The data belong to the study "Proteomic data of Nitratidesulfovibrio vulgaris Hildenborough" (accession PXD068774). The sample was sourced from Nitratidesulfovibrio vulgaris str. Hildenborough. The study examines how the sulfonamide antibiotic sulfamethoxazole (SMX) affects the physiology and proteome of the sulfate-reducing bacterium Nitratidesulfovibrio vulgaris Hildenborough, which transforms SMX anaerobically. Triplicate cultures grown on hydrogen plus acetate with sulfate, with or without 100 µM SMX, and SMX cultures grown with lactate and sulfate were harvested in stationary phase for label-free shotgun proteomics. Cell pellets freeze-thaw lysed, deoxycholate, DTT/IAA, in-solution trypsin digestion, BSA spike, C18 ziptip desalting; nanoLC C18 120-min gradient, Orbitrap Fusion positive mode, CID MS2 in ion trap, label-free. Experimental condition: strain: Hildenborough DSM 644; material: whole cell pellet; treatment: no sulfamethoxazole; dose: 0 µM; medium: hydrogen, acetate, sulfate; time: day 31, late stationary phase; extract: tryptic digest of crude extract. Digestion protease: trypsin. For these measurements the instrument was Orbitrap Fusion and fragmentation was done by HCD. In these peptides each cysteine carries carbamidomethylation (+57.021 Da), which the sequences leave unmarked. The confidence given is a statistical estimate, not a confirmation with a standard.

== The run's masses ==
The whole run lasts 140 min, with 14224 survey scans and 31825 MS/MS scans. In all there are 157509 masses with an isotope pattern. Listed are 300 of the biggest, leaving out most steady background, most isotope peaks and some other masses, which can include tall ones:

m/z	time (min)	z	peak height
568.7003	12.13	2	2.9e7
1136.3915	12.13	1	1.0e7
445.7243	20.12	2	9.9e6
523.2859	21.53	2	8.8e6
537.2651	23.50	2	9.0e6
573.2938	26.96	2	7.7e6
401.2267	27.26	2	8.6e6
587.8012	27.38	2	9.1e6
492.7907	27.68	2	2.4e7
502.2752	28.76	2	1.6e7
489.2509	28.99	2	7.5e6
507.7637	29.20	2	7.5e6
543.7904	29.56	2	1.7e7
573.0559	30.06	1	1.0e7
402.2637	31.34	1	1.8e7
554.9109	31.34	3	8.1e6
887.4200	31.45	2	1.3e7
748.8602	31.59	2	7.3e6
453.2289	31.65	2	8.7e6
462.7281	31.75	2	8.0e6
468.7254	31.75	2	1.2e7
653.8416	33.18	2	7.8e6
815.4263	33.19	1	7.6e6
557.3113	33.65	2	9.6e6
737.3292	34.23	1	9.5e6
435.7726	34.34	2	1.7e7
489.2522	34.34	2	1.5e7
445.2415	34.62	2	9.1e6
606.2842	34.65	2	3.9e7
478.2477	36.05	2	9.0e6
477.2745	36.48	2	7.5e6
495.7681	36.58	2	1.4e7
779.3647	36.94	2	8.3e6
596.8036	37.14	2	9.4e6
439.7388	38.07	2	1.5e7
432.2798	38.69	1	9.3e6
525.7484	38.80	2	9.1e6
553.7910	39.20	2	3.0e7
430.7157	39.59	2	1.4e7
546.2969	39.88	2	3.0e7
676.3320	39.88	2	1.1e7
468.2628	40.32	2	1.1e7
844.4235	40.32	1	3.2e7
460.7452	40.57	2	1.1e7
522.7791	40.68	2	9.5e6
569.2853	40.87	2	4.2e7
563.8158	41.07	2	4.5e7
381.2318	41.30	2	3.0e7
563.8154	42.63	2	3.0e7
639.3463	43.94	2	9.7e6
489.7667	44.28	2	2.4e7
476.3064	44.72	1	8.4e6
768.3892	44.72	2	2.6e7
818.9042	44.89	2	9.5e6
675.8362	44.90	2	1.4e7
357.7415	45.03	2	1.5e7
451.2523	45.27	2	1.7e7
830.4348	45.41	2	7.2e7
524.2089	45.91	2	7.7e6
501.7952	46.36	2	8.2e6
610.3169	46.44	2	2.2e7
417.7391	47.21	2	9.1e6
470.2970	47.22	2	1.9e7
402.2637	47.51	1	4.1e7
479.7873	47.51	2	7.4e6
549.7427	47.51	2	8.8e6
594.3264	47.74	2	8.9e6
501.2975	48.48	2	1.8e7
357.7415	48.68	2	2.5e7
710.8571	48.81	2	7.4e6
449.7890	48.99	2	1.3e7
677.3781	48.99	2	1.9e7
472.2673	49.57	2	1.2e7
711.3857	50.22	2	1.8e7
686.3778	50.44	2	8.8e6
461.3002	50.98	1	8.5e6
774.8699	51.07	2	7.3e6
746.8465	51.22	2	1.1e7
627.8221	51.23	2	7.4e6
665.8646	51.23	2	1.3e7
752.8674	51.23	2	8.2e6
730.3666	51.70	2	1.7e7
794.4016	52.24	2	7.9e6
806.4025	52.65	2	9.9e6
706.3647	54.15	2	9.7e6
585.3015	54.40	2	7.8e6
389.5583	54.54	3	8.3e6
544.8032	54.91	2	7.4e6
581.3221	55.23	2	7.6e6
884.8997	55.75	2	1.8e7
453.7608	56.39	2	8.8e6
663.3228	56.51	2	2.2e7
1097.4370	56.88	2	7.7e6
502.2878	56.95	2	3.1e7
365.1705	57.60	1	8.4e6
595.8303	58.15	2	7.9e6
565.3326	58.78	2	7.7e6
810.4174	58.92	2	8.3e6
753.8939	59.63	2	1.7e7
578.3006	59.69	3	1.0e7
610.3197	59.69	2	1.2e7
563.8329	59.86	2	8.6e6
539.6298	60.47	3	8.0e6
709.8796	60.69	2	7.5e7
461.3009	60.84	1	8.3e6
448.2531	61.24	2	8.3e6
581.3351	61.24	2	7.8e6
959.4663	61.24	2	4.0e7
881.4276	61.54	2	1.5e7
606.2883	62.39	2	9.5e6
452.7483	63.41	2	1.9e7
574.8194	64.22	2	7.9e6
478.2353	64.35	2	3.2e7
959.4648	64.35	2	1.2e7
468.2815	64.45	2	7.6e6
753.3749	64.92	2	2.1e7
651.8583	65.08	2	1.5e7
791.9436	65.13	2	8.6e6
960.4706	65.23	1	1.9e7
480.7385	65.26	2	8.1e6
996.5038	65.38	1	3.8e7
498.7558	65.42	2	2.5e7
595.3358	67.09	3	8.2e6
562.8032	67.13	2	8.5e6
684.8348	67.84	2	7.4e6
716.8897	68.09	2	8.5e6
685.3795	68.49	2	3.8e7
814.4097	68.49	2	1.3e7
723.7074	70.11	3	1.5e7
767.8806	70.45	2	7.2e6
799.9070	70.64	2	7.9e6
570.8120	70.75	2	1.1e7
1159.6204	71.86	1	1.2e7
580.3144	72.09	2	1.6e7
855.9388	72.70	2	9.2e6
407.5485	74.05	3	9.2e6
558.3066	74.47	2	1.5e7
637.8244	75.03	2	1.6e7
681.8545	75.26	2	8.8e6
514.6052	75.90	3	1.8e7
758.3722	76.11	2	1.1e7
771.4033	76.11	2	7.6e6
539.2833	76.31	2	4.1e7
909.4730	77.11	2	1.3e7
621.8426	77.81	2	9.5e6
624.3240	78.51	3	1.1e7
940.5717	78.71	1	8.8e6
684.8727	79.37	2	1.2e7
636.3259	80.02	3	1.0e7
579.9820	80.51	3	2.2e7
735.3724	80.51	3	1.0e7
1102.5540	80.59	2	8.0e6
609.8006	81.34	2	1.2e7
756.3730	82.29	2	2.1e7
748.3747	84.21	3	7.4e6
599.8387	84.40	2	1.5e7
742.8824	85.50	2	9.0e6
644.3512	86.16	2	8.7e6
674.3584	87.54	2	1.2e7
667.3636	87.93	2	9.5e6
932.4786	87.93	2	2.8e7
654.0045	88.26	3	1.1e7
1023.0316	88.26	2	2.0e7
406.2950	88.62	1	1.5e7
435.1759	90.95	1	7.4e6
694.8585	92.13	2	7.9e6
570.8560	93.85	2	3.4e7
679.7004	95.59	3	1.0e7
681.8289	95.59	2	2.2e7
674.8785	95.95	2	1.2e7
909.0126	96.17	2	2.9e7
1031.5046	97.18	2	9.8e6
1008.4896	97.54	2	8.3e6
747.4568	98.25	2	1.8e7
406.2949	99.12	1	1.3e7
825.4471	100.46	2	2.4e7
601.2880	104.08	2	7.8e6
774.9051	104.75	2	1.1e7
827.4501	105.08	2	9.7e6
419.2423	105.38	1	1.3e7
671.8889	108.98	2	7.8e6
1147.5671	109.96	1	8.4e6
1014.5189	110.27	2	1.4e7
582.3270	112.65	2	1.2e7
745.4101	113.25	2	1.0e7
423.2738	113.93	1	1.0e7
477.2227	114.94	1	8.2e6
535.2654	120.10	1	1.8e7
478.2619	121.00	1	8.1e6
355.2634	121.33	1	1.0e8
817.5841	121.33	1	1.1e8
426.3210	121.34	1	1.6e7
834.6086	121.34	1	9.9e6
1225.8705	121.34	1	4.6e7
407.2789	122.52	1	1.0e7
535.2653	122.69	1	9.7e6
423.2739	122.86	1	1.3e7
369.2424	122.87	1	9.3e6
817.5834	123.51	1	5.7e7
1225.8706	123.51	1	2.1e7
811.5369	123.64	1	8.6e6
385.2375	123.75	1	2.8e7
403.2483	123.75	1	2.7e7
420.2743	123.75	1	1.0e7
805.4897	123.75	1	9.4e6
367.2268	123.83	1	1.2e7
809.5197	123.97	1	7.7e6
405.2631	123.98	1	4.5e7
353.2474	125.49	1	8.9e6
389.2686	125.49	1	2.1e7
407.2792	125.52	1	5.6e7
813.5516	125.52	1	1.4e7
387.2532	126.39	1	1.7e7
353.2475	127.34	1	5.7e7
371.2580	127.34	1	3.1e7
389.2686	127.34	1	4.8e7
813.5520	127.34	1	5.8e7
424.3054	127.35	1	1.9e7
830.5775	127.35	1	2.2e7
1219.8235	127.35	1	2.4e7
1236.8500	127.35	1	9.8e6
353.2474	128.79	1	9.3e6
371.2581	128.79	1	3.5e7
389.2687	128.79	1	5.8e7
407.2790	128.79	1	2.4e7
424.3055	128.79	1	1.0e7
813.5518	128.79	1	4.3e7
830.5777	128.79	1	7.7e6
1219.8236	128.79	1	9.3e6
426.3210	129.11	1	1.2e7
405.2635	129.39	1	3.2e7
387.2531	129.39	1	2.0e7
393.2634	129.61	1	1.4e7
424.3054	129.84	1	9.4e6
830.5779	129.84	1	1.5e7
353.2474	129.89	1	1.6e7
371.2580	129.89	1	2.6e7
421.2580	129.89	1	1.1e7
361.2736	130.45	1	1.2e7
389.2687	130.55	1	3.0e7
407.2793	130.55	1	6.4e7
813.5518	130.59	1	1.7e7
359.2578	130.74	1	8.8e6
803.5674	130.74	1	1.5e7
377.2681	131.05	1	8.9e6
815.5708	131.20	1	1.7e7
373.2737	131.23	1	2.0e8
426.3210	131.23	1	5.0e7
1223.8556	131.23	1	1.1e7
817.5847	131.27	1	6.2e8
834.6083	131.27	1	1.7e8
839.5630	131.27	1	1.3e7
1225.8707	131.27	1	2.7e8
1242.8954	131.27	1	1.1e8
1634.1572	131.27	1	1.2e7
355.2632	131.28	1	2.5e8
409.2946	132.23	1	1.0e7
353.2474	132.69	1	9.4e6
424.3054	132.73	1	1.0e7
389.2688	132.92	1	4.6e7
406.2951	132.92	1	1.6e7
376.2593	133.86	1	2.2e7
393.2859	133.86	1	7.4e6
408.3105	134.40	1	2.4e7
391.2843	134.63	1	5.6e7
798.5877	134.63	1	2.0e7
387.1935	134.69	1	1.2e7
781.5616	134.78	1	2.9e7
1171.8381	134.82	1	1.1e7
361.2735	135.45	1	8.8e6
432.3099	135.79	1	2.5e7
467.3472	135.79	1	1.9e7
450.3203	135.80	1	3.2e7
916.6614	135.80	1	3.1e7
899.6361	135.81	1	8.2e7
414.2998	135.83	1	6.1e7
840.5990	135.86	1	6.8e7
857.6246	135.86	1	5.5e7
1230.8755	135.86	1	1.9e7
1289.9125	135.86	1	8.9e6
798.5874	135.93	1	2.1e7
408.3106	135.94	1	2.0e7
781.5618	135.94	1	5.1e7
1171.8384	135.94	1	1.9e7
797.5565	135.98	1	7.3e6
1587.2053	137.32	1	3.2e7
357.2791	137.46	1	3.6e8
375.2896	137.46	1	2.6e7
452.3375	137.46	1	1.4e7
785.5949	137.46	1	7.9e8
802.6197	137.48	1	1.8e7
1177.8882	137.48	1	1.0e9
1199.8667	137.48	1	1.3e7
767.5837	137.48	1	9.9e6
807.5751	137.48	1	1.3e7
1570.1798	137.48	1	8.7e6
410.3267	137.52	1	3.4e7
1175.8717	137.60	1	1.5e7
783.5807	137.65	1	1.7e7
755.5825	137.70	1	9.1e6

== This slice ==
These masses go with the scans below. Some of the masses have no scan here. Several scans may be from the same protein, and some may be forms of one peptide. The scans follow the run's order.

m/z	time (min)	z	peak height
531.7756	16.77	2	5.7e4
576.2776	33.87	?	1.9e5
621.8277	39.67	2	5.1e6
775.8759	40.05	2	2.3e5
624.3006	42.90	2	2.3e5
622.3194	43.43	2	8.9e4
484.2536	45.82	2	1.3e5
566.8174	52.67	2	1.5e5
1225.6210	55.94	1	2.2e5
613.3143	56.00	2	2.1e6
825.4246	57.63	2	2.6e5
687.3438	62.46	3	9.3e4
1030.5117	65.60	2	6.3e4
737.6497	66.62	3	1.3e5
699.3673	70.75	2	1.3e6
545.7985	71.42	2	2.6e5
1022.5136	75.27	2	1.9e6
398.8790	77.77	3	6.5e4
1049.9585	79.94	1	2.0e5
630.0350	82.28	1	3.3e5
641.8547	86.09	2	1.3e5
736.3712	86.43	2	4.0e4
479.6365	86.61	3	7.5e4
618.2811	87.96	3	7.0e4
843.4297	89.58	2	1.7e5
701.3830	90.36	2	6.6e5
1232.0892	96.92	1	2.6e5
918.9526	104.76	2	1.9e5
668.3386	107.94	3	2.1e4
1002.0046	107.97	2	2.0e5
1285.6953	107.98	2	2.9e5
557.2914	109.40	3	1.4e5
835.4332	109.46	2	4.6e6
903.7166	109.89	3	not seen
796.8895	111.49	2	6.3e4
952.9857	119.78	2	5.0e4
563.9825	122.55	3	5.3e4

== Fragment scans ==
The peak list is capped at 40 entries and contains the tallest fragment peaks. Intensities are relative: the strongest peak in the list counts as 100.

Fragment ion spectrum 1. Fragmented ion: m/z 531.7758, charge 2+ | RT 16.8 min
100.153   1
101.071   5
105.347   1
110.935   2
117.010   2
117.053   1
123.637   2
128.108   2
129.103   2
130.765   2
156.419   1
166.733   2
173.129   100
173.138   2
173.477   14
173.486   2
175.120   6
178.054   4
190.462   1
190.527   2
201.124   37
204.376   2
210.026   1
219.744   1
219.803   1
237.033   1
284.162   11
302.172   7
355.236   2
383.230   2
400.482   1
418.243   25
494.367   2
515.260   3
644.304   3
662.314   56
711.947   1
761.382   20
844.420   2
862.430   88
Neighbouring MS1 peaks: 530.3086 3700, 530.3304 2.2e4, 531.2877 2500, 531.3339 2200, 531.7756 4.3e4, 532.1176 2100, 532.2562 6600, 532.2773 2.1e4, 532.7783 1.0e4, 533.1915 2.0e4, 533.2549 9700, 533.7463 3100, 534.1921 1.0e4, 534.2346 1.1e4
Peptide candidates:
1) TVTVEN[Deamidated]GSVR - probable, 95%
Source protein: FAD-dependent protein C-terminal domain-containing protein (DVU_0637, Q72EE1)
Annotation: 173.129 a(2); 175.120 y(1); 201.124 b(2); 284.162 b(3)-H2O; 302.172 b(3); 383.230 b(4)-H2O; 418.243 y(4); 515.260 y(5)-H2O; 644.304 y(6)-H2O; 662.314 y(6); 761.382 y(7); 844.420 y(8)-H2O; 862.430 y(8)

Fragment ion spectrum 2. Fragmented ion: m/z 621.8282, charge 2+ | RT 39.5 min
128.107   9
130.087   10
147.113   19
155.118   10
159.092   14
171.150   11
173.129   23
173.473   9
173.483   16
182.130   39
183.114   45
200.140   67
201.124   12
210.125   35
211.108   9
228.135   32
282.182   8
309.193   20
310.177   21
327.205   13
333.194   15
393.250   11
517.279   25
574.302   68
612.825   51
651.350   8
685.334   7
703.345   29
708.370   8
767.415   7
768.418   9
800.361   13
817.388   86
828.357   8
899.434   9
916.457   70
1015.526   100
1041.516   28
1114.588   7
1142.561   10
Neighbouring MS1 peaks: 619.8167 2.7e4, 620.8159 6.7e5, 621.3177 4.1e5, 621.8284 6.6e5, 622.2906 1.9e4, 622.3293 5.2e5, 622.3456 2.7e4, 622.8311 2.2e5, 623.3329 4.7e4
Peptide candidates:
1) QVVVNEGPSWK - confident, 99%
Source protein: Large ribosomal subunit protein uL22 (rplV, Q72CH5)
Annotation: 130.087 y(1)-NH3; 147.113 y(1); 159.092 imm. W; 200.140 a(2); 210.125 b(2)-H2O; 211.108 b(2)-NH3; 228.135 b(2); 309.193 b(3)-H2O; 310.177 b(3)-NH3; 327.205 b(3); 333.194 y(2); 517.279 y(4); 574.302 y(5); 612.825 precursor-H2O 2+; 651.350 b(6)-H2O; 685.334 y(6)-H2O; 703.345 y(6); 708.370 b(7)-H2O; 800.361 y(7)-NH3; 817.388 y(7); 899.434 y(8)-NH3; 916.457 y(8); 1015.526 y(9); 1114.588 y(10)

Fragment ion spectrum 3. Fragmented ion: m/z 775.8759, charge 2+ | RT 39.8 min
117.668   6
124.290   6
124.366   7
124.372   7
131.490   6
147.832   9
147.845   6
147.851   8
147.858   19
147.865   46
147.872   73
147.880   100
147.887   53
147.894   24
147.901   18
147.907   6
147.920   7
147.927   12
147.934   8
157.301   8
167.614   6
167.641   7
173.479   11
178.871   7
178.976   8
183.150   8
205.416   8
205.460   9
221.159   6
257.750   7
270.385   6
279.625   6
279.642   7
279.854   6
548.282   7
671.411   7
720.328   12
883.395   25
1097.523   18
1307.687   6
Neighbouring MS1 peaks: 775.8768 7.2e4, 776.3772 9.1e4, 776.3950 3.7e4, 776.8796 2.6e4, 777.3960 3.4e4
Peptide candidates:
1) NEPITIYGDGSQTR - probable, 90%
Source protein: UDP-glucuronate decarboxylase (DVU_2455, Q728Z7)
Annotation: 548.282 y(5); 720.328 y(7); 883.395 y(8); 1097.523 y(10)

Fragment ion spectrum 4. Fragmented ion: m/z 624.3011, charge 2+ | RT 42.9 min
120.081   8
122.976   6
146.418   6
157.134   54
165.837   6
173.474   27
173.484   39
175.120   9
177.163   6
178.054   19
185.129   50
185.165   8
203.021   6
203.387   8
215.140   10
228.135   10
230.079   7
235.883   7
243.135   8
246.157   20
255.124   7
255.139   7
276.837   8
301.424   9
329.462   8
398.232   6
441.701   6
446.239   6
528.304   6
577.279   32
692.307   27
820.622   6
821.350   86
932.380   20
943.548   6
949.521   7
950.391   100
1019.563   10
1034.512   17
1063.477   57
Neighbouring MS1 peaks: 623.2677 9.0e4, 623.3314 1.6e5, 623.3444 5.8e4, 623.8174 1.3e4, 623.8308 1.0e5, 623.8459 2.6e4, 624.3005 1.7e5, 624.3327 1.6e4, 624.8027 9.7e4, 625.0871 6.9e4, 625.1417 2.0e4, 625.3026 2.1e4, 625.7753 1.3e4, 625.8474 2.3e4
Peptide candidates:
1) ALIEEDMAEAR - confident, 99%
Source protein: DSBA-like thioredoxin domain protein (DVU_0034, Q72G27)
Annotation: 157.134 a(2); 175.120 y(1); 185.129 b(2); 215.140 internal-IE-CO; 243.135 internal-IE; 246.157 y(2); 446.239 y(4); 577.279 y(5); 692.307 y(6); 821.350 y(7); 932.380 y(8)-H2O; 950.391 y(8); 1063.477 y(9)

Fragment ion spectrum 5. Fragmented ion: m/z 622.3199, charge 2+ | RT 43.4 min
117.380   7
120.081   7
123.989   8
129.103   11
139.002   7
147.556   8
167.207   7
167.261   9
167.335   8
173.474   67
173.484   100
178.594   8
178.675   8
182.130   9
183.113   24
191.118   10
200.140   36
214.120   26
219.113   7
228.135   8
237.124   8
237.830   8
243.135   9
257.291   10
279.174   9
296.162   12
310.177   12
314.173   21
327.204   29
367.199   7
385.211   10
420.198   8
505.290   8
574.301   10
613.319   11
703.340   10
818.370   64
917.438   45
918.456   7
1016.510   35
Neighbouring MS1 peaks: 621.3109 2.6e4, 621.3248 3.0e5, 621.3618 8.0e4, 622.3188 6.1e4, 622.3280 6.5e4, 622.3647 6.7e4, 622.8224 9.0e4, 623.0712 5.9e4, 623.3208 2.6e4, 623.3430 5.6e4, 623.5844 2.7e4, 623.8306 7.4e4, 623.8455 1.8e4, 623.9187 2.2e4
Compared with scan 2, this peptide measures about 0.98 Da heavier. Recurring here: that scan's b(2), b(3), y(5) and y(6). Shifted by that mass: scan 2's y(7) to 818.370, y(8) to 917.438, y(9) to 1016.510.
Peptide candidates:
1) QVVVN[Deamidated]EGPSWK - confident, 99%
Source protein: Large ribosomal subunit protein uL22 (rplV, Q72CH5)
Annotation: 129.103 y(1)-H2O; 200.140 a(2); 228.135 b(2); 310.177 b(3)-NH3; 314.173 internal-VVN[Deamidated]; 327.204 b(3); 574.301 y(5); 613.319 precursor-H2O 2+; 703.340 y(6); 818.370 y(7); 917.438 y(8); 1016.510 y(9)

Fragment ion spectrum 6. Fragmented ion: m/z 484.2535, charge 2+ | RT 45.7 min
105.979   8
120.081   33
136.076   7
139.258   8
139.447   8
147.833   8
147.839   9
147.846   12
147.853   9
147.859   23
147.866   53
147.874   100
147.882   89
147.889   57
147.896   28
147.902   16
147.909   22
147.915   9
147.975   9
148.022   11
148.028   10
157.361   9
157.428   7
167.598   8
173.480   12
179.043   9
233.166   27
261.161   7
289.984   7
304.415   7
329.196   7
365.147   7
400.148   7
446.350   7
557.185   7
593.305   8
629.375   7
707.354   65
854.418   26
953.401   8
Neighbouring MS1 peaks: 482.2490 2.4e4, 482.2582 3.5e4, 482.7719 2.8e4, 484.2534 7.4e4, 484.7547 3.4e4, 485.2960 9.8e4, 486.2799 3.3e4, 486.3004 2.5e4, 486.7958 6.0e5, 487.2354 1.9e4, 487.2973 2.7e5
Peptide candidates:
1) LFNTYGPR - confident, 99%
Source protein: UDP-glucuronate decarboxylase (DVU_2455, Q728Z7)
Annotation: 120.081 imm. F; 136.076 imm. Y; 233.166 a(2); 261.161 b(2); 329.196 y(3); 593.305 y(5); 707.354 y(6); 854.418 y(7)

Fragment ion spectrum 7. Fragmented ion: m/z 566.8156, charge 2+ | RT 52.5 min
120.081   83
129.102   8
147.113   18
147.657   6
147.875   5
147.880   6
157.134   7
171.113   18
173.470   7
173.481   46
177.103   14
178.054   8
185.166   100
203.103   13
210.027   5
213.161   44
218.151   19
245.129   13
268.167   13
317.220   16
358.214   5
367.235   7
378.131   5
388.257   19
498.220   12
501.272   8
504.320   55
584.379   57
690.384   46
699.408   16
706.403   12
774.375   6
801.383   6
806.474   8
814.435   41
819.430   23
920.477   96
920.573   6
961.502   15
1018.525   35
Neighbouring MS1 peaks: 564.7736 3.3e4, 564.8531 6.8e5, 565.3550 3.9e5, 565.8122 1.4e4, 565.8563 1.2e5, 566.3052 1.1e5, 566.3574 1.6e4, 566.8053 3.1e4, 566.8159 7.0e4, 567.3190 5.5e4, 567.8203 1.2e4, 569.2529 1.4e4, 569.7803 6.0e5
Peptide candidates:
1) LVTEGEPFLK - confident, 99%
Source protein: DSBA-like thioredoxin domain protein (DVU_0034, Q72G27)
Annotation: 120.081 imm. F; 129.102 y(1)-H2O; 147.113 y(1); 185.166 a(2); 213.161 b(2); 245.129 internal-PF; 358.214 internal-PFL; 501.272 y(9)-H2O 2+; 504.320 y(4); 690.384 y(6); 819.430 y(7); 920.477 y(8)

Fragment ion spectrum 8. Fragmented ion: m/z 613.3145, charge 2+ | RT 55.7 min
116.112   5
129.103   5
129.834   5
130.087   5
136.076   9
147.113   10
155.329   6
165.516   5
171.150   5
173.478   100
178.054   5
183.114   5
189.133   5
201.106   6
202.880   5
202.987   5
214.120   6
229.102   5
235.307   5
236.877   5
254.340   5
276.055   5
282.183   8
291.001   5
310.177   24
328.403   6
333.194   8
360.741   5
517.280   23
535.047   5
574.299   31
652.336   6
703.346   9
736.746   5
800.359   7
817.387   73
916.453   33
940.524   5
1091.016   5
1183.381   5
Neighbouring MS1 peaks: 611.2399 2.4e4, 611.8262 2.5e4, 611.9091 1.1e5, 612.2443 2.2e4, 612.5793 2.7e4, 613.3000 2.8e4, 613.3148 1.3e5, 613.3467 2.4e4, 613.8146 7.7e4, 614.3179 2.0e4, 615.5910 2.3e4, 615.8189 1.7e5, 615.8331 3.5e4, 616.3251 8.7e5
Relative to scan 2, the neutral mass is about 17.03 Da lighter. Shared peaks include scan 2's y(1), y(2), y(4), y(5), y(6), y(7) and y(8). Shifted by that mass: that scan's b(3) to 310.177.
Peptide candidates:
1) [Gln->pyro-Glu]-QVVVNEGPSWK - confident, 99%
Source protein: Large ribosomal subunit protein uL22 (rplV, Q72CH5)
Annotation: 129.103 y(1)-H2O; 130.087 y(1)-NH3; 147.113 y(1); 183.114 a(2); 214.120 internal-VN; 282.183 a(3); 310.177 b(3); 333.194 y(2); 517.280 y(4); 574.299 y(5); 652.336 b(6); 703.346 y(6); 800.359 y(7)-NH3; 817.387 y(7); 916.453 y(8)

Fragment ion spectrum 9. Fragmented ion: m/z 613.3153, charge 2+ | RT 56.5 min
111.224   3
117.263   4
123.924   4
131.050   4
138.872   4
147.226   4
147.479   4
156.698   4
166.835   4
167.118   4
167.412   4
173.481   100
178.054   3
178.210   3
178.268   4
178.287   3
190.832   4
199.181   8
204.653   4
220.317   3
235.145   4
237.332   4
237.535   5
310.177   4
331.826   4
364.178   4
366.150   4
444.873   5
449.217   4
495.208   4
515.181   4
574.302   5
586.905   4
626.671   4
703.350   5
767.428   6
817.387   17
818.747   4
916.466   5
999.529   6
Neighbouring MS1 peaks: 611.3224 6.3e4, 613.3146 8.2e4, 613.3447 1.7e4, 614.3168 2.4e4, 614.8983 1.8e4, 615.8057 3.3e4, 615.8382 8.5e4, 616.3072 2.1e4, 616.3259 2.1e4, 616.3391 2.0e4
Same precursor as scan 8. Recurring here: that scan's b(3), y(5), y(6), y(7) and y(8).
Peptide candidates:
1) [Gln->pyro-Glu]-QVVVNEGPSWK - probable, 90%
Source protein: Large ribosomal subunit protein uL22 (rplV, Q72CH5)
Annotation: 310.177 b(3); 574.302 y(5); 703.350 y(6); 817.387 y(7); 916.466 y(8)

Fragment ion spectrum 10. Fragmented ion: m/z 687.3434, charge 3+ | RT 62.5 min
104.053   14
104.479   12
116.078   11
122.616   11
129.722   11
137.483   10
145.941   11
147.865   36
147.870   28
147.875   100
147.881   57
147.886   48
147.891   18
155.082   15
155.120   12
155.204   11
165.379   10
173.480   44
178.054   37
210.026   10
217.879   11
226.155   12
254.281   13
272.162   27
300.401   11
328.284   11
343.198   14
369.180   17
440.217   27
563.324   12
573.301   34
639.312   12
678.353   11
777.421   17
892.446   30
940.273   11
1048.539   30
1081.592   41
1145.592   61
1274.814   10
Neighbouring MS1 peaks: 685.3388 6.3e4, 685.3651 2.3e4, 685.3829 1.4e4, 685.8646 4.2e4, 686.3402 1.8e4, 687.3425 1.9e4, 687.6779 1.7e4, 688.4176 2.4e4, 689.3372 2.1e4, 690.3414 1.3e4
Peptide candidates:
1) SALANAQQMPGVDVDAM[Oxidation]VVK - probable, 90%
Source protein: Large ribosomal subunit protein uL22 (rplV, Q72CH5)
Annotation: 104.053 imm. M; 272.162 b(3); 343.198 b(4); 369.180 internal-PGVD; 440.217 b(5)-NH3; 563.324 y(5); 573.301 y(11) 2+; 639.312 b(7)-NH3; 678.353 y(6); 777.421 y(7); 892.446 y(8); 1048.539 y(10); 1081.592 y(11)-CH4SO; 1145.592 y(11)

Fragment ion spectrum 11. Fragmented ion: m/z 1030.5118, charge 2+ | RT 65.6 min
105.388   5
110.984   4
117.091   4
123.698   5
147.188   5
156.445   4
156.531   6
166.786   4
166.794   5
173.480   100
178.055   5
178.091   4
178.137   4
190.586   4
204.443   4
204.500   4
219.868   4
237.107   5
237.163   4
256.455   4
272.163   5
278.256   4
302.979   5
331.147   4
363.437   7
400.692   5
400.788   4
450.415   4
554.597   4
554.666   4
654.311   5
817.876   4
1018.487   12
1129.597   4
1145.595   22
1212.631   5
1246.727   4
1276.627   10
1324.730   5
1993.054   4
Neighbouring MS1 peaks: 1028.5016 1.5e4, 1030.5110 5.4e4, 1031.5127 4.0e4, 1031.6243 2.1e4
Peptide candidates:
1) SALANAQQMPGVDVDAM[Oxidation]VVK - possible, 50%
2) SALANAQQM[Oxidation]PGVDVDAMVVK - unlikely, 5%
Source protein: Large ribosomal subunit protein uL22 (rplV, Q72CH5), if the peptide is right
Annotation, assuming the first: 272.163 b(3); 1145.595 y(11); 1212.631 y(12)-CH4SO; 1276.627 y(12)

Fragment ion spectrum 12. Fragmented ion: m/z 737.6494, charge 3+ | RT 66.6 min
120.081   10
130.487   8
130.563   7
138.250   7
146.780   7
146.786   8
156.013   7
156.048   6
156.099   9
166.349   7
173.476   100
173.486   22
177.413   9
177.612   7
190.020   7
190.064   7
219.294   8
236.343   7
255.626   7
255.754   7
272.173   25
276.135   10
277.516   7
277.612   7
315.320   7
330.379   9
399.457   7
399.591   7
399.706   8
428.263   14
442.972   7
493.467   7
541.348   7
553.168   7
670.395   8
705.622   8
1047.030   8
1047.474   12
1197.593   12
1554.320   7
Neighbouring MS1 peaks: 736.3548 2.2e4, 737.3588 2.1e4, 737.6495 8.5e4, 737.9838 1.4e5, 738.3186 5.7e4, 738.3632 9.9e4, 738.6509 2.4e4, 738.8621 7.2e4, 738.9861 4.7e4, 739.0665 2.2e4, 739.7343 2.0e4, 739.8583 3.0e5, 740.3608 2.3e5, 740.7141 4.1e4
Peptide candidates:
1) IDDGSFGVCDECGEEIGVPR - possible, 60%
Source protein: RNA polymerase-binding transcription factor DksA (dksA, Q72A47), if the peptide is right
Annotation: 120.081 imm. F; 177.612 y(3)-NH3 2+; 272.173 y(2); 428.263 y(4); 541.348 y(5); 670.395 y(6)

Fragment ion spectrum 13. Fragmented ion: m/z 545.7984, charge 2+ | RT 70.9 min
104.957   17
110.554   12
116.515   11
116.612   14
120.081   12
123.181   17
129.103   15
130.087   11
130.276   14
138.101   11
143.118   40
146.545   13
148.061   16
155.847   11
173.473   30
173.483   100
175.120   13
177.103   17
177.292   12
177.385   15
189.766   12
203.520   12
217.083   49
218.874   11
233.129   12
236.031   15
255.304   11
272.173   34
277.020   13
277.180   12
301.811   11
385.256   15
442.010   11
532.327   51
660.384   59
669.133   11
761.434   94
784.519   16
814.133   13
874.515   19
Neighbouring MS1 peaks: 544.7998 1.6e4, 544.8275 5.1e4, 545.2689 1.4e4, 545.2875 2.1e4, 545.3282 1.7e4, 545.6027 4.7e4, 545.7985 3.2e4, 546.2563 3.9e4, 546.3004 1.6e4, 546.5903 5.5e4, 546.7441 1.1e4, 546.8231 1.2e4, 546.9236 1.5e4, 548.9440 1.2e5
Peptide candidates:
1) TDLTQFLPR - confident, 99%
Source protein: FAD-dependent protein C-terminal domain-containing protein (DVU_0637, Q72EE1)
Annotation: 120.081 imm. F; 175.120 y(1); 217.083 b(2); 272.173 y(2); 385.256 y(3); 532.327 y(4); 660.384 y(5); 761.434 y(6); 874.515 y(7)

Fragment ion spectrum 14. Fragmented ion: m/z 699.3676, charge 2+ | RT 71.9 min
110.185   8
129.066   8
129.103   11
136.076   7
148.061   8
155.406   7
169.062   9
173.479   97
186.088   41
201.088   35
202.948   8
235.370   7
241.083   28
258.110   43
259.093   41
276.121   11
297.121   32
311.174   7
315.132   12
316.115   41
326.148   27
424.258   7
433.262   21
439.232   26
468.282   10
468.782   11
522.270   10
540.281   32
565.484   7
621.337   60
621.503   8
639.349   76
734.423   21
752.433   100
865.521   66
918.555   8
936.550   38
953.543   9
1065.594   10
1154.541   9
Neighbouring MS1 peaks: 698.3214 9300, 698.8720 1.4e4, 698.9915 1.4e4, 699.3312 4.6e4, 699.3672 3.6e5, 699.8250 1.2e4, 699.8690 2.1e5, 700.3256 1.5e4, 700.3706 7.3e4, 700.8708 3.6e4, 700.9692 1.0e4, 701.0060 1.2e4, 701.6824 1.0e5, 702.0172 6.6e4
Peptide candidates:
1) TSHITVILAEGQE - confident, 99%
Source protein: Large ribosomal subunit protein uL22 (rplV, Q72CH5)
Annotation: 148.061 y(1); 186.088 internal-GQ; 201.088 internal-AE; 258.110 y(2)-H2O; 259.093 y(2)-NH3; 276.121 y(2); 311.174 b(6)-H2O 2+; 315.132 y(3)-H2O; 316.115 y(3)-NH3; 326.148 b(3); 424.258 b(8)-H2O 2+; 433.262 b(8) 2+; 439.232 b(4); 468.782 b(9) 2+; 522.270 b(5)-H2O; 540.281 b(5); 621.337 b(6)-H2O; 639.349 b(6); 734.423 b(7)-H2O; 752.433 b(7); 865.521 b(8); 936.550 b(9); 1065.594 b(10)

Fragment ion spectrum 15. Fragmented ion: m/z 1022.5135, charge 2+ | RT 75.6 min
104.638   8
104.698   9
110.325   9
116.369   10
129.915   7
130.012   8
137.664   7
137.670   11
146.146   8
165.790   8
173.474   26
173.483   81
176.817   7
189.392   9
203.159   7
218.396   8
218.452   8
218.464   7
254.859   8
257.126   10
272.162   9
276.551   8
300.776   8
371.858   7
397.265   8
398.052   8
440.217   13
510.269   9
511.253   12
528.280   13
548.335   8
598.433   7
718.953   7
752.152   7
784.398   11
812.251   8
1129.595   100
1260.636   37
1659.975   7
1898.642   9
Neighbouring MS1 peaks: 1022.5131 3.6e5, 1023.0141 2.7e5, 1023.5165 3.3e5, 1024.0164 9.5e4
Peptide candidates:
1) SALANAQQMPGVDVDAMVVK - possible, 60%
Source protein: Large ribosomal subunit protein uL22 (rplV, Q72CH5), if the peptide is right
Annotation: 257.126 internal-ANA; 272.162 b(3); 440.217 b(5)-NH3; 510.269 b(6)-H2O; 511.253 b(6)-NH3; 528.280 b(6); 784.398 b(8); 1129.595 y(11); 1260.636 y(12)

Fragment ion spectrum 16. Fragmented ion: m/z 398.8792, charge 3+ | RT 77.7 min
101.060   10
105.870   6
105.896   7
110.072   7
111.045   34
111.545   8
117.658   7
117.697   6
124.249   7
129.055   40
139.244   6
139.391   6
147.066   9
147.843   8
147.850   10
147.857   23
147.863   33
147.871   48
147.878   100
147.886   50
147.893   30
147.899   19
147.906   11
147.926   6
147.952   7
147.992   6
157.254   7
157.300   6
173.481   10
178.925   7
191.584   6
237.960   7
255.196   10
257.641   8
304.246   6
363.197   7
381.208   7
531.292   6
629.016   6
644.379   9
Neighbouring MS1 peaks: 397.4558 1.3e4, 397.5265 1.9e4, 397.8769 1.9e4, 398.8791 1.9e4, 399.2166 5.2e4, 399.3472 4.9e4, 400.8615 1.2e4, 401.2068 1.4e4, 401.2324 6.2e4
Peptide candidates:
1) ANVEHLLENR - possible, 50%
Source protein: UDP-glucuronate decarboxylase (DVU_2455, Q728Z7), if the peptide is right
Annotation: 110.072 imm. H; 531.292 y(4); 644.379 y(5)

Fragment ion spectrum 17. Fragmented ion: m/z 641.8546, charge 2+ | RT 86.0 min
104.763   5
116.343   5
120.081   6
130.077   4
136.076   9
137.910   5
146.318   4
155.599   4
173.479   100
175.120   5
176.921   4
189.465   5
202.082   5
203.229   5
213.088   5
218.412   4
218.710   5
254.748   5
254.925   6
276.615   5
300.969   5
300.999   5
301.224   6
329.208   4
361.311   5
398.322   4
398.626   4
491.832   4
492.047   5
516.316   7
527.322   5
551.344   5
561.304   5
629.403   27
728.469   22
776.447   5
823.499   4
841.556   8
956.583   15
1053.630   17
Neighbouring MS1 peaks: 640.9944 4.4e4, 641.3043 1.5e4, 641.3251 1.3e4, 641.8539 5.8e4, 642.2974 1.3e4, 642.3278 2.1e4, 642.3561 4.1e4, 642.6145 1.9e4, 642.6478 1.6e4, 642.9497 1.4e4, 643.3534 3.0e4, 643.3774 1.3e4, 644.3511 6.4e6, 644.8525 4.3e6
Peptide candidates:
1) DNPDLVLEVLR - confident, 99%
Source protein: DSBA-like thioredoxin domain protein (DVU_0034, Q72G27)
Annotation: 175.120 y(1); 202.082 a(2); 516.316 y(4); 527.322 y(9) 2+; 629.403 y(5); 728.469 y(6); 841.556 y(7); 956.583 y(8); 1053.630 y(9)

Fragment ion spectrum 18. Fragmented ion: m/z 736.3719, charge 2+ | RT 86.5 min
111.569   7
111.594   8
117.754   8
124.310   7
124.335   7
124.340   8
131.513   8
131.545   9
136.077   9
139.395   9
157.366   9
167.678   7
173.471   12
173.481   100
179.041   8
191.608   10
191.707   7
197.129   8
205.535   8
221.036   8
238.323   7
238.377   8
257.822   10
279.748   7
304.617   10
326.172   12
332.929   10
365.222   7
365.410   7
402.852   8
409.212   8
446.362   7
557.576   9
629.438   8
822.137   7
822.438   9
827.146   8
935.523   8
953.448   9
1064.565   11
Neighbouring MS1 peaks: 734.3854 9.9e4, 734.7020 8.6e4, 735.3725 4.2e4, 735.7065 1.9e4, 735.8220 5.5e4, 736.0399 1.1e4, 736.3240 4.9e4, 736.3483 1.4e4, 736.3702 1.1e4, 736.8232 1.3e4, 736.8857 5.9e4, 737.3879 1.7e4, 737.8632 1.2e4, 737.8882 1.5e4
Peptide candidates: unassigned

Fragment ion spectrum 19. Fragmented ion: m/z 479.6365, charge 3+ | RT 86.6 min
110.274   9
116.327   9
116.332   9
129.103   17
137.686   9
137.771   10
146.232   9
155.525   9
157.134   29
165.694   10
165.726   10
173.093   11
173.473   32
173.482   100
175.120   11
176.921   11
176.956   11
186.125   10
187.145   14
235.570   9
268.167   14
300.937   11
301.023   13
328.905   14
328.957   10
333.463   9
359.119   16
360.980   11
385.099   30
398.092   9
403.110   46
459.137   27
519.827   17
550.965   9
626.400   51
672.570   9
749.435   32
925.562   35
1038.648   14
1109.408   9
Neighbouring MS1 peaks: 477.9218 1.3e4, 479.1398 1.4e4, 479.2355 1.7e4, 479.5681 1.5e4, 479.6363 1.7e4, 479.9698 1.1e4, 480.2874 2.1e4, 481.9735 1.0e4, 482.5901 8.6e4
Peptide candidates:
1) LATIIGGGKPILQR - probable, 90%
Source protein: FAD-dependent protein C-terminal domain-containing protein (DVU_0637, Q72EE1)
Annotation: 157.134 a(2); 175.120 y(1); 268.167 b(3)-H2O; 519.827 y(10) 2+; 626.400 y(5); 925.562 y(9); 1038.648 y(10)

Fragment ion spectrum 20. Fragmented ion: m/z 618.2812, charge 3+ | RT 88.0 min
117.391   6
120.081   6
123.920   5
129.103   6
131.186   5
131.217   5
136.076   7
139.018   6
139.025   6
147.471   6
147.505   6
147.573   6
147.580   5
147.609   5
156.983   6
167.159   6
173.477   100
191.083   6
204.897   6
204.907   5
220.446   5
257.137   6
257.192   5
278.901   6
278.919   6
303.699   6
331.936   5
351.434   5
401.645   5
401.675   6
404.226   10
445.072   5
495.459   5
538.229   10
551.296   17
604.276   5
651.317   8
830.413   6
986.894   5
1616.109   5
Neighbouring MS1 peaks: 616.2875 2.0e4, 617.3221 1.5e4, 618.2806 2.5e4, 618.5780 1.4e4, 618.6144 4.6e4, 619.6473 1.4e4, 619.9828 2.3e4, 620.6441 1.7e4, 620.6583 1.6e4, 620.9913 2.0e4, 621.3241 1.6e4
Peptide candidates:
1) DGHEVLCVDNYFTGAR - probable, 90%
Source protein: UDP-glucuronate decarboxylase (DVU_2455, Q728Z7)
Annotation: 120.081 imm. F; 136.076 imm. Y; 404.226 y(4); 538.229 b(5); 551.296 y(5); 651.317 b(6)

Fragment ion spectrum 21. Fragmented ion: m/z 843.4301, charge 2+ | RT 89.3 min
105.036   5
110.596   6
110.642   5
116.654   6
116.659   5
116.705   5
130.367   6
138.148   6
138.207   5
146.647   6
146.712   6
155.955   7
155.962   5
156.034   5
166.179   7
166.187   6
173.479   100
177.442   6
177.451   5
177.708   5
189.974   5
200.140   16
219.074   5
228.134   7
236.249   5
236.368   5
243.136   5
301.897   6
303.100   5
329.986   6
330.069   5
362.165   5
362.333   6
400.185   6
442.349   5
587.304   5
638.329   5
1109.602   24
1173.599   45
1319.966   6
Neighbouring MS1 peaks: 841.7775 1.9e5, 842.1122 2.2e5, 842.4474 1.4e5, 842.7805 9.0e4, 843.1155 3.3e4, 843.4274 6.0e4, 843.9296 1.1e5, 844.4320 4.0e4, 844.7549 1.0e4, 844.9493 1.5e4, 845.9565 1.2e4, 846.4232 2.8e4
Peptide candidates:
1) NIDGLPVEDAM[Oxidation]NLLR - possible, 60%
Source protein: Large ribosomal subunit protein uL22 (rplV, Q72CH5), if the peptide is right
Annotation: 200.140 a(2); 228.134 b(2); 400.185 b(4); 587.304 y(10) 2+; 1109.602 y(10)-CH4SO; 1173.599 y(10)

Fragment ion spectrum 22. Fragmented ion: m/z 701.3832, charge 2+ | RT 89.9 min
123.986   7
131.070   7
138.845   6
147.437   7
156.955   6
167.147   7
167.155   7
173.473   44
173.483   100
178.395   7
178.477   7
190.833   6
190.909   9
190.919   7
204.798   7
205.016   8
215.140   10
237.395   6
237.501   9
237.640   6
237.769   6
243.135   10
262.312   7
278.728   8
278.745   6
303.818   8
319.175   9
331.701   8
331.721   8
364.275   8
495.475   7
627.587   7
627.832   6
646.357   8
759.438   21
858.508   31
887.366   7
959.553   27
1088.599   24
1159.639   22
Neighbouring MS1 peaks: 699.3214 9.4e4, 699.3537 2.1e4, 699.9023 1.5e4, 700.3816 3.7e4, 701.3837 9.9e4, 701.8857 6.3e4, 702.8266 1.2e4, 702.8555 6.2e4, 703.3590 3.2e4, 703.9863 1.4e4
Peptide candidates:
1) ELAETVIDLVGSR - confident, 99%
Source protein: UDP-glucuronate decarboxylase (DVU_2455, Q728Z7)
Annotation: 215.140 a(2); 243.135 b(2); 319.175 y(3); 646.357 y(6); 759.438 y(7); 858.508 y(8); 959.553 y(9); 1088.599 y(10); 1159.639 y(11)

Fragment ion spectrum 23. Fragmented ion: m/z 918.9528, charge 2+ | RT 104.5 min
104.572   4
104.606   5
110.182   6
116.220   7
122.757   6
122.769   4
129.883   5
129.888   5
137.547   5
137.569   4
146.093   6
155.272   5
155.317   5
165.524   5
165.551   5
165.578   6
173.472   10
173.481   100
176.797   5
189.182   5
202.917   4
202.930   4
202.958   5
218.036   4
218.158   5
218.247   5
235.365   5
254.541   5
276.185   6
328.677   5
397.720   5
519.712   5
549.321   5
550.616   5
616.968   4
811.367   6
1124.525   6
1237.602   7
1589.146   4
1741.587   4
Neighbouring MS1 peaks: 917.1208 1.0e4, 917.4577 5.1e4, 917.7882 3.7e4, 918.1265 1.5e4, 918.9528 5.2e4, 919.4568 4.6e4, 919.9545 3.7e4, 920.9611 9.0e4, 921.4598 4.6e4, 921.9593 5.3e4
Peptide candidates:
1) SQAEALIDETETIFNR - possible, 60%
Source protein: FAD-dependent protein C-terminal domain-containing protein (DVU_0637, Q72EE1), if the peptide is right
Annotation: 549.321 y(4); 1124.525 y(9); 1237.602 y(10)

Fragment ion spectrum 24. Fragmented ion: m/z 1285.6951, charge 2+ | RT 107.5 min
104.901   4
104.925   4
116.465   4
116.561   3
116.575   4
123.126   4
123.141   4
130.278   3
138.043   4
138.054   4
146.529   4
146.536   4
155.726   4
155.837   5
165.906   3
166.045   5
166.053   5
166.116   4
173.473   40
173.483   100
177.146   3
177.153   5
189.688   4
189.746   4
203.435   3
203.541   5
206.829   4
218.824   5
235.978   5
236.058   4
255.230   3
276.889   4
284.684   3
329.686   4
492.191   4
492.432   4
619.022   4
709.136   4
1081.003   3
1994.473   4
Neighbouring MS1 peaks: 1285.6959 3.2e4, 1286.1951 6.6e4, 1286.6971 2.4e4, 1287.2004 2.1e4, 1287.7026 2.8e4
Peptide candidates: no reliable match

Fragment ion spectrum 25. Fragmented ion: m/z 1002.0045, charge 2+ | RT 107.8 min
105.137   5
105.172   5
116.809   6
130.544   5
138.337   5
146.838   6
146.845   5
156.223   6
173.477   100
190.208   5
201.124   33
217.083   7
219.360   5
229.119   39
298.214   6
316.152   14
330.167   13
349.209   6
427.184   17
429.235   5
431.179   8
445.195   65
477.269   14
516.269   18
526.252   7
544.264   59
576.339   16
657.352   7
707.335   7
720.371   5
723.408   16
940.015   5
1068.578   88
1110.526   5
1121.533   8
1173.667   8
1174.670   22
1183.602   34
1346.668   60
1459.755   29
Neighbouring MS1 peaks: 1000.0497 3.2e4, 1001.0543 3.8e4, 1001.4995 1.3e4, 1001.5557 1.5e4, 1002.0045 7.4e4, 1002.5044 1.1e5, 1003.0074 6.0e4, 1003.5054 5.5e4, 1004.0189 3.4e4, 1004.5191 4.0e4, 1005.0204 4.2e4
Peptide candidates:
1) DITDVIYDPTFFVQTTK - confident, 99%
Source protein: FAD-dependent protein C-terminal domain-containing protein (DVU_0637, Q72EE1)
Annotation: 201.124 a(2); 217.083 internal-TD; 229.119 b(2); 316.152 internal-TDV; 330.167 b(3); 349.209 y(3); 427.184 b(4)-H2O; 429.235 internal-ITDV; 445.195 b(4); 477.269 y(4); 516.269 a(5); 526.252 b(5)-H2O; 544.264 b(5); 576.339 y(5); 657.352 b(6); 720.371 internal-PTFFVQ; 723.408 y(6); 1068.578 y(9); 1183.602 y(10); 1346.668 y(11); 1459.755 y(12)

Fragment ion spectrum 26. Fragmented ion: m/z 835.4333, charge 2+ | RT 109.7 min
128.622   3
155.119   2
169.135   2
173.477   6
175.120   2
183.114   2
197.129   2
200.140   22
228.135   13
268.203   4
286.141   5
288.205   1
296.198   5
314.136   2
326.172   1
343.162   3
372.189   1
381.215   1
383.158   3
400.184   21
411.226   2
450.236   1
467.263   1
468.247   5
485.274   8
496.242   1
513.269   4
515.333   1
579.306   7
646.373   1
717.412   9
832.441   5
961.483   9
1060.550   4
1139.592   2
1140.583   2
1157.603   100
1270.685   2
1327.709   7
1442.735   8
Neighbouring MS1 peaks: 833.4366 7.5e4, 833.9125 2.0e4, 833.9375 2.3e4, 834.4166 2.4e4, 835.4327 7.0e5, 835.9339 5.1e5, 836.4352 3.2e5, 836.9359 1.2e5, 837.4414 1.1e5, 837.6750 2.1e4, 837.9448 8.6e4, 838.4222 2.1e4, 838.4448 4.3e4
Peptide candidates:
1) NIDGLPVEDAMNLLR - confident, 99%
Source protein: Large ribosomal subunit protein uL22 (rplV, Q72CH5)
Annotation: 169.135 internal-PV-CO; 175.120 y(1); 197.129 internal-PV; 200.140 a(2); 228.135 b(2); 286.141 internal-IDG; 288.205 y(2); 326.172 internal-PVE; 343.162 b(3); 372.189 a(4); 383.158 b(4)-NH3; 400.184 b(4); 485.274 a(5); 496.242 b(5)-NH3; 513.269 b(5); 515.333 y(4); 579.306 y(10) 2+; 646.373 y(5); 717.412 y(6); 832.441 y(7); 961.483 y(8); 1060.550 y(9); 1139.592 y(10)-H2O; 1140.583 y(10)-NH3; 1157.603 y(10); 1270.685 y(11); 1327.709 y(12); 1442.735 y(13)

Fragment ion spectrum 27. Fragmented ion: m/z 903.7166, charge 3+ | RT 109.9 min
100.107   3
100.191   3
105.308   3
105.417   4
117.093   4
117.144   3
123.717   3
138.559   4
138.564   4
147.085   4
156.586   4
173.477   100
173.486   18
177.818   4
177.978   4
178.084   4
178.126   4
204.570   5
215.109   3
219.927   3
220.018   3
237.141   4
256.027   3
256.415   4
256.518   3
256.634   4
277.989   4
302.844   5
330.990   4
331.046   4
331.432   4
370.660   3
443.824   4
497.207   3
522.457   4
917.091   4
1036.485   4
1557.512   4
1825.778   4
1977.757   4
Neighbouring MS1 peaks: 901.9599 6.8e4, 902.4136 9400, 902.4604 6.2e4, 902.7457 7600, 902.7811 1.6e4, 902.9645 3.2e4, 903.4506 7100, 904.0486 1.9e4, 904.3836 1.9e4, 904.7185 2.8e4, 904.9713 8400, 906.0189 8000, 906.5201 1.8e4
Peptide candidates: none found

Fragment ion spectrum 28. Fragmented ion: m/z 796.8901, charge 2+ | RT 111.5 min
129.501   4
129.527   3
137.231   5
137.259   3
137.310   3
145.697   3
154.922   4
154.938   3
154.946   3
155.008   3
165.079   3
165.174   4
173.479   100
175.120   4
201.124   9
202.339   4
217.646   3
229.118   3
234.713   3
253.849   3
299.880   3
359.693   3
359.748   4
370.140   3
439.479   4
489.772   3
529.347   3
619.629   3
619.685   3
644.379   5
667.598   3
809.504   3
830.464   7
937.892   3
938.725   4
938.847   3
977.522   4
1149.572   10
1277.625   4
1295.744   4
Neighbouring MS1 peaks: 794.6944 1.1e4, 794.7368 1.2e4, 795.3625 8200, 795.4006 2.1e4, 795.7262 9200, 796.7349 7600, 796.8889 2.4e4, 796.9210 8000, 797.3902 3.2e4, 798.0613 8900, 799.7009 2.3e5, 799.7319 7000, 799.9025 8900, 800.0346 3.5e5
Peptide candidates:
1) DLSGAGDFWDLLQR - confident, 99%
Source protein: RNA modification enzyme, MiaB-family (DVU_0897, Q72DN2)
Annotation: 175.120 y(1); 201.124 a(2); 229.118 b(2); 529.347 y(4); 644.379 y(5); 830.464 y(6); 977.522 y(7); 1149.572 y(9); 1277.625 y(11)

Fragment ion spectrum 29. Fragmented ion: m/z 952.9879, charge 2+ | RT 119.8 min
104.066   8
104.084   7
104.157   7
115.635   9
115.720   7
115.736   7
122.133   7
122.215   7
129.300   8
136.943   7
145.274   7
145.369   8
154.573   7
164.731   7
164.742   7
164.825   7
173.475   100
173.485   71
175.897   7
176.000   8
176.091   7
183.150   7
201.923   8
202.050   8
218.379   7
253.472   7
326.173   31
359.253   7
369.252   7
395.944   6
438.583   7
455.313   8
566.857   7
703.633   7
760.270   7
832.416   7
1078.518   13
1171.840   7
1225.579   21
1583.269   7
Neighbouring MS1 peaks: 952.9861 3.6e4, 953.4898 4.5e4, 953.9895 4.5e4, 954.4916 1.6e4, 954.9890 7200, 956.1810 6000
Peptide candidates:
1) GALPLDLFSDAVDMALEK - possible, 60%
Source protein: DSBA-like thioredoxin domain protein (DVU_0034, Q72G27), if the peptide is right
Annotation: 832.416 y(15) 2+; 1078.518 y(10); 1225.579 y(11)

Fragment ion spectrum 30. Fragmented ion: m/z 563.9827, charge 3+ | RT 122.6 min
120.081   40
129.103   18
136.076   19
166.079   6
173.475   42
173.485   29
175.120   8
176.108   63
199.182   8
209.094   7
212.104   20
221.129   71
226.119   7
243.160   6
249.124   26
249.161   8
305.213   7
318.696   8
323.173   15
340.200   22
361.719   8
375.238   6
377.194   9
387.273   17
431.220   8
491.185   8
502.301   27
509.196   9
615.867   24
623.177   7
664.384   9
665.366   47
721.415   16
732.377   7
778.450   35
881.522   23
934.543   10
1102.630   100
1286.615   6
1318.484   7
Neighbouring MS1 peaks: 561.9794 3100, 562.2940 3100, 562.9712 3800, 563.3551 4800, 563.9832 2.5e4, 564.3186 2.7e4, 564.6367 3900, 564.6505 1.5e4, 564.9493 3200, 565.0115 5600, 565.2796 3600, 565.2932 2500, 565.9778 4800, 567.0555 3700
Peptide candidates:
1) FTPNKPAGVLYDVLR - confident, 99%
Source protein: Large ribosomal subunit protein uL22 (rplV, Q72CH5)
Annotation: 120.081 imm. F; 136.076 imm. Y; 175.120 y(1); 212.104 internal-PN; 221.129 a(2); 226.119 internal-PAG; 249.124 b(2); 340.200 internal-PNK; 387.273 y(3); 502.301 y(4); 615.867 y(11) 2+; 665.366 y(5); 721.415 y(13) 2+; 778.450 y(6); 934.543 y(8); 1102.630 y(10)

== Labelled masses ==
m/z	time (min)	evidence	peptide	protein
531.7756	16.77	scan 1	TVTVEN[Deamidated]GSVR	FAD-dependent protein C-terminal domain-containing protein (Q72EE1)
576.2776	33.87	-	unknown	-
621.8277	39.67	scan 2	QVVVNEGPSWK	rplV
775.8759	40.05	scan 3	NEPITIYGDGSQTR	UDP-glucuronate decarboxylase (Q728Z7)
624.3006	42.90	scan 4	ALIEEDMAEAR	DSBA-like thioredoxin domain protein (Q72G27)
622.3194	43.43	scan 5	QVVVN[Deamidated]EGPSWK	rplV
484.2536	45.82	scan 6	LFNTYGPR	UDP-glucuronate decarboxylase (Q728Z7)
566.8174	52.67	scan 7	LVTEGEPFLK	DSBA-like thioredoxin domain protein (Q72G27)
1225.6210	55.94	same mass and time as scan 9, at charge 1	[Gln->pyro-Glu]-QVVVNEGPSWK	rplV
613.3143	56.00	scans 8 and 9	[Gln->pyro-Glu]-QVVVNEGPSWK	rplV
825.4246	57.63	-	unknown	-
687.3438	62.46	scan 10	SALANAQQMPGVDVDAM[Oxidation]VVK	rplV
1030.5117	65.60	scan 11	SALANAQQMPGVDVDAM[Oxidation]VVK (uncertain)	rplV, if the peptide is right
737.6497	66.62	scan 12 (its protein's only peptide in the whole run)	IDDGSFGVCDECGEEIGVPR (uncertain)	dksA, if the peptide is right (rests on one peptide)
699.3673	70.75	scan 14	TSHITVILAEGQE	rplV
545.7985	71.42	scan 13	TDLTQFLPR	FAD-dependent protein C-terminal domain-containing protein (Q72EE1)
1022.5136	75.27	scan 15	SALANAQQMPGVDVDAMVVK (uncertain)	rplV, if the peptide is right
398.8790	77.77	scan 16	ANVEHLLENR (uncertain)	UDP-glucuronate decarboxylase (Q728Z7), if the peptide is right
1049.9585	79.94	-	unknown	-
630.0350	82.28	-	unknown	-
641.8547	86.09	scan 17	DNPDLVLEVLR	DSBA-like thioredoxin domain protein (Q72G27)
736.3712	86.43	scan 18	unknown	-
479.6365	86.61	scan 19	LATIIGGGKPILQR	FAD-dependent protein C-terminal domain-containing protein (Q72EE1)
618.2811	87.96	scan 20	DGHEVLCVDNYFTGAR	UDP-glucuronate decarboxylase (Q728Z7)
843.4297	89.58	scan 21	NIDGLPVEDAM[Oxidation]NLLR (uncertain)	rplV, if the peptide is right
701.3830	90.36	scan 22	ELAETVIDLVGSR	UDP-glucuronate decarboxylase (Q728Z7)
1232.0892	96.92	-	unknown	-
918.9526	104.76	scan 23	SQAEALIDETETIFNR (uncertain)	FAD-dependent protein C-terminal domain-containing protein (Q72EE1), if the peptide is right
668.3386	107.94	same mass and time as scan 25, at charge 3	DITDVIYDPTFFVQTTK	FAD-dependent protein C-terminal domain-containing protein (Q72EE1)
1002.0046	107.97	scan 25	DITDVIYDPTFFVQTTK	FAD-dependent protein C-terminal domain-containing protein (Q72EE1)
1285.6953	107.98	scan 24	unknown	-
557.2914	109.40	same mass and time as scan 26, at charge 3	NIDGLPVEDAMNLLR	rplV
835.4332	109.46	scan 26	NIDGLPVEDAMNLLR	rplV
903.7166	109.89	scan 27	unknown	-
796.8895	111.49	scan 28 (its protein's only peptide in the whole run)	DLSGAGDFWDLLQR	RNA modification enzyme, MiaB-family (Q72DN2) (rests on one peptide)
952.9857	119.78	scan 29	GALPLDLFSDAVDMALEK (uncertain)	DSBA-like thioredoxin domain protein (Q72G27), if the peptide is right
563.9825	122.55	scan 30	FTPNKPAGVLYDVLR	rplV

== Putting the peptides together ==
- Scans 1, 13, 19 and 25: 4 peptides of FAD-dependent protein C-terminal domain-containing protein (DVU_0637, Q72EE1). These scans cover residues 85-93, 177-186, 243-259 and 326-339 of its 462 residues. Scan 23 may belong here too.
- Scans 2, 5, 8, 9, 10, 14, 26 and 30: 5 peptides of Large ribosomal subunit protein uL22 (rplV, Q72CH5). These scans cover residues 23-83 and 100-112 of its 112 residues. Scans 11, 15 and 21 may belong here too.
- Scans 3, 6, 20 and 22: 4 peptides of UDP-glucuronate decarboxylase (DVU_2455, Q728Z7). These scans cover residues 27-42, 174-181, 200-213 and 251-263 of its 316 residues. Scan 16 may belong here too.
- Scans 4, 7 and 17: 3 peptides of DSBA-like thioredoxin domain protein (DVU_0034, Q72G27). These scans cover residues 38-48, 177-186 and 210-220 of its 261 residues. Scan 29 may belong here too.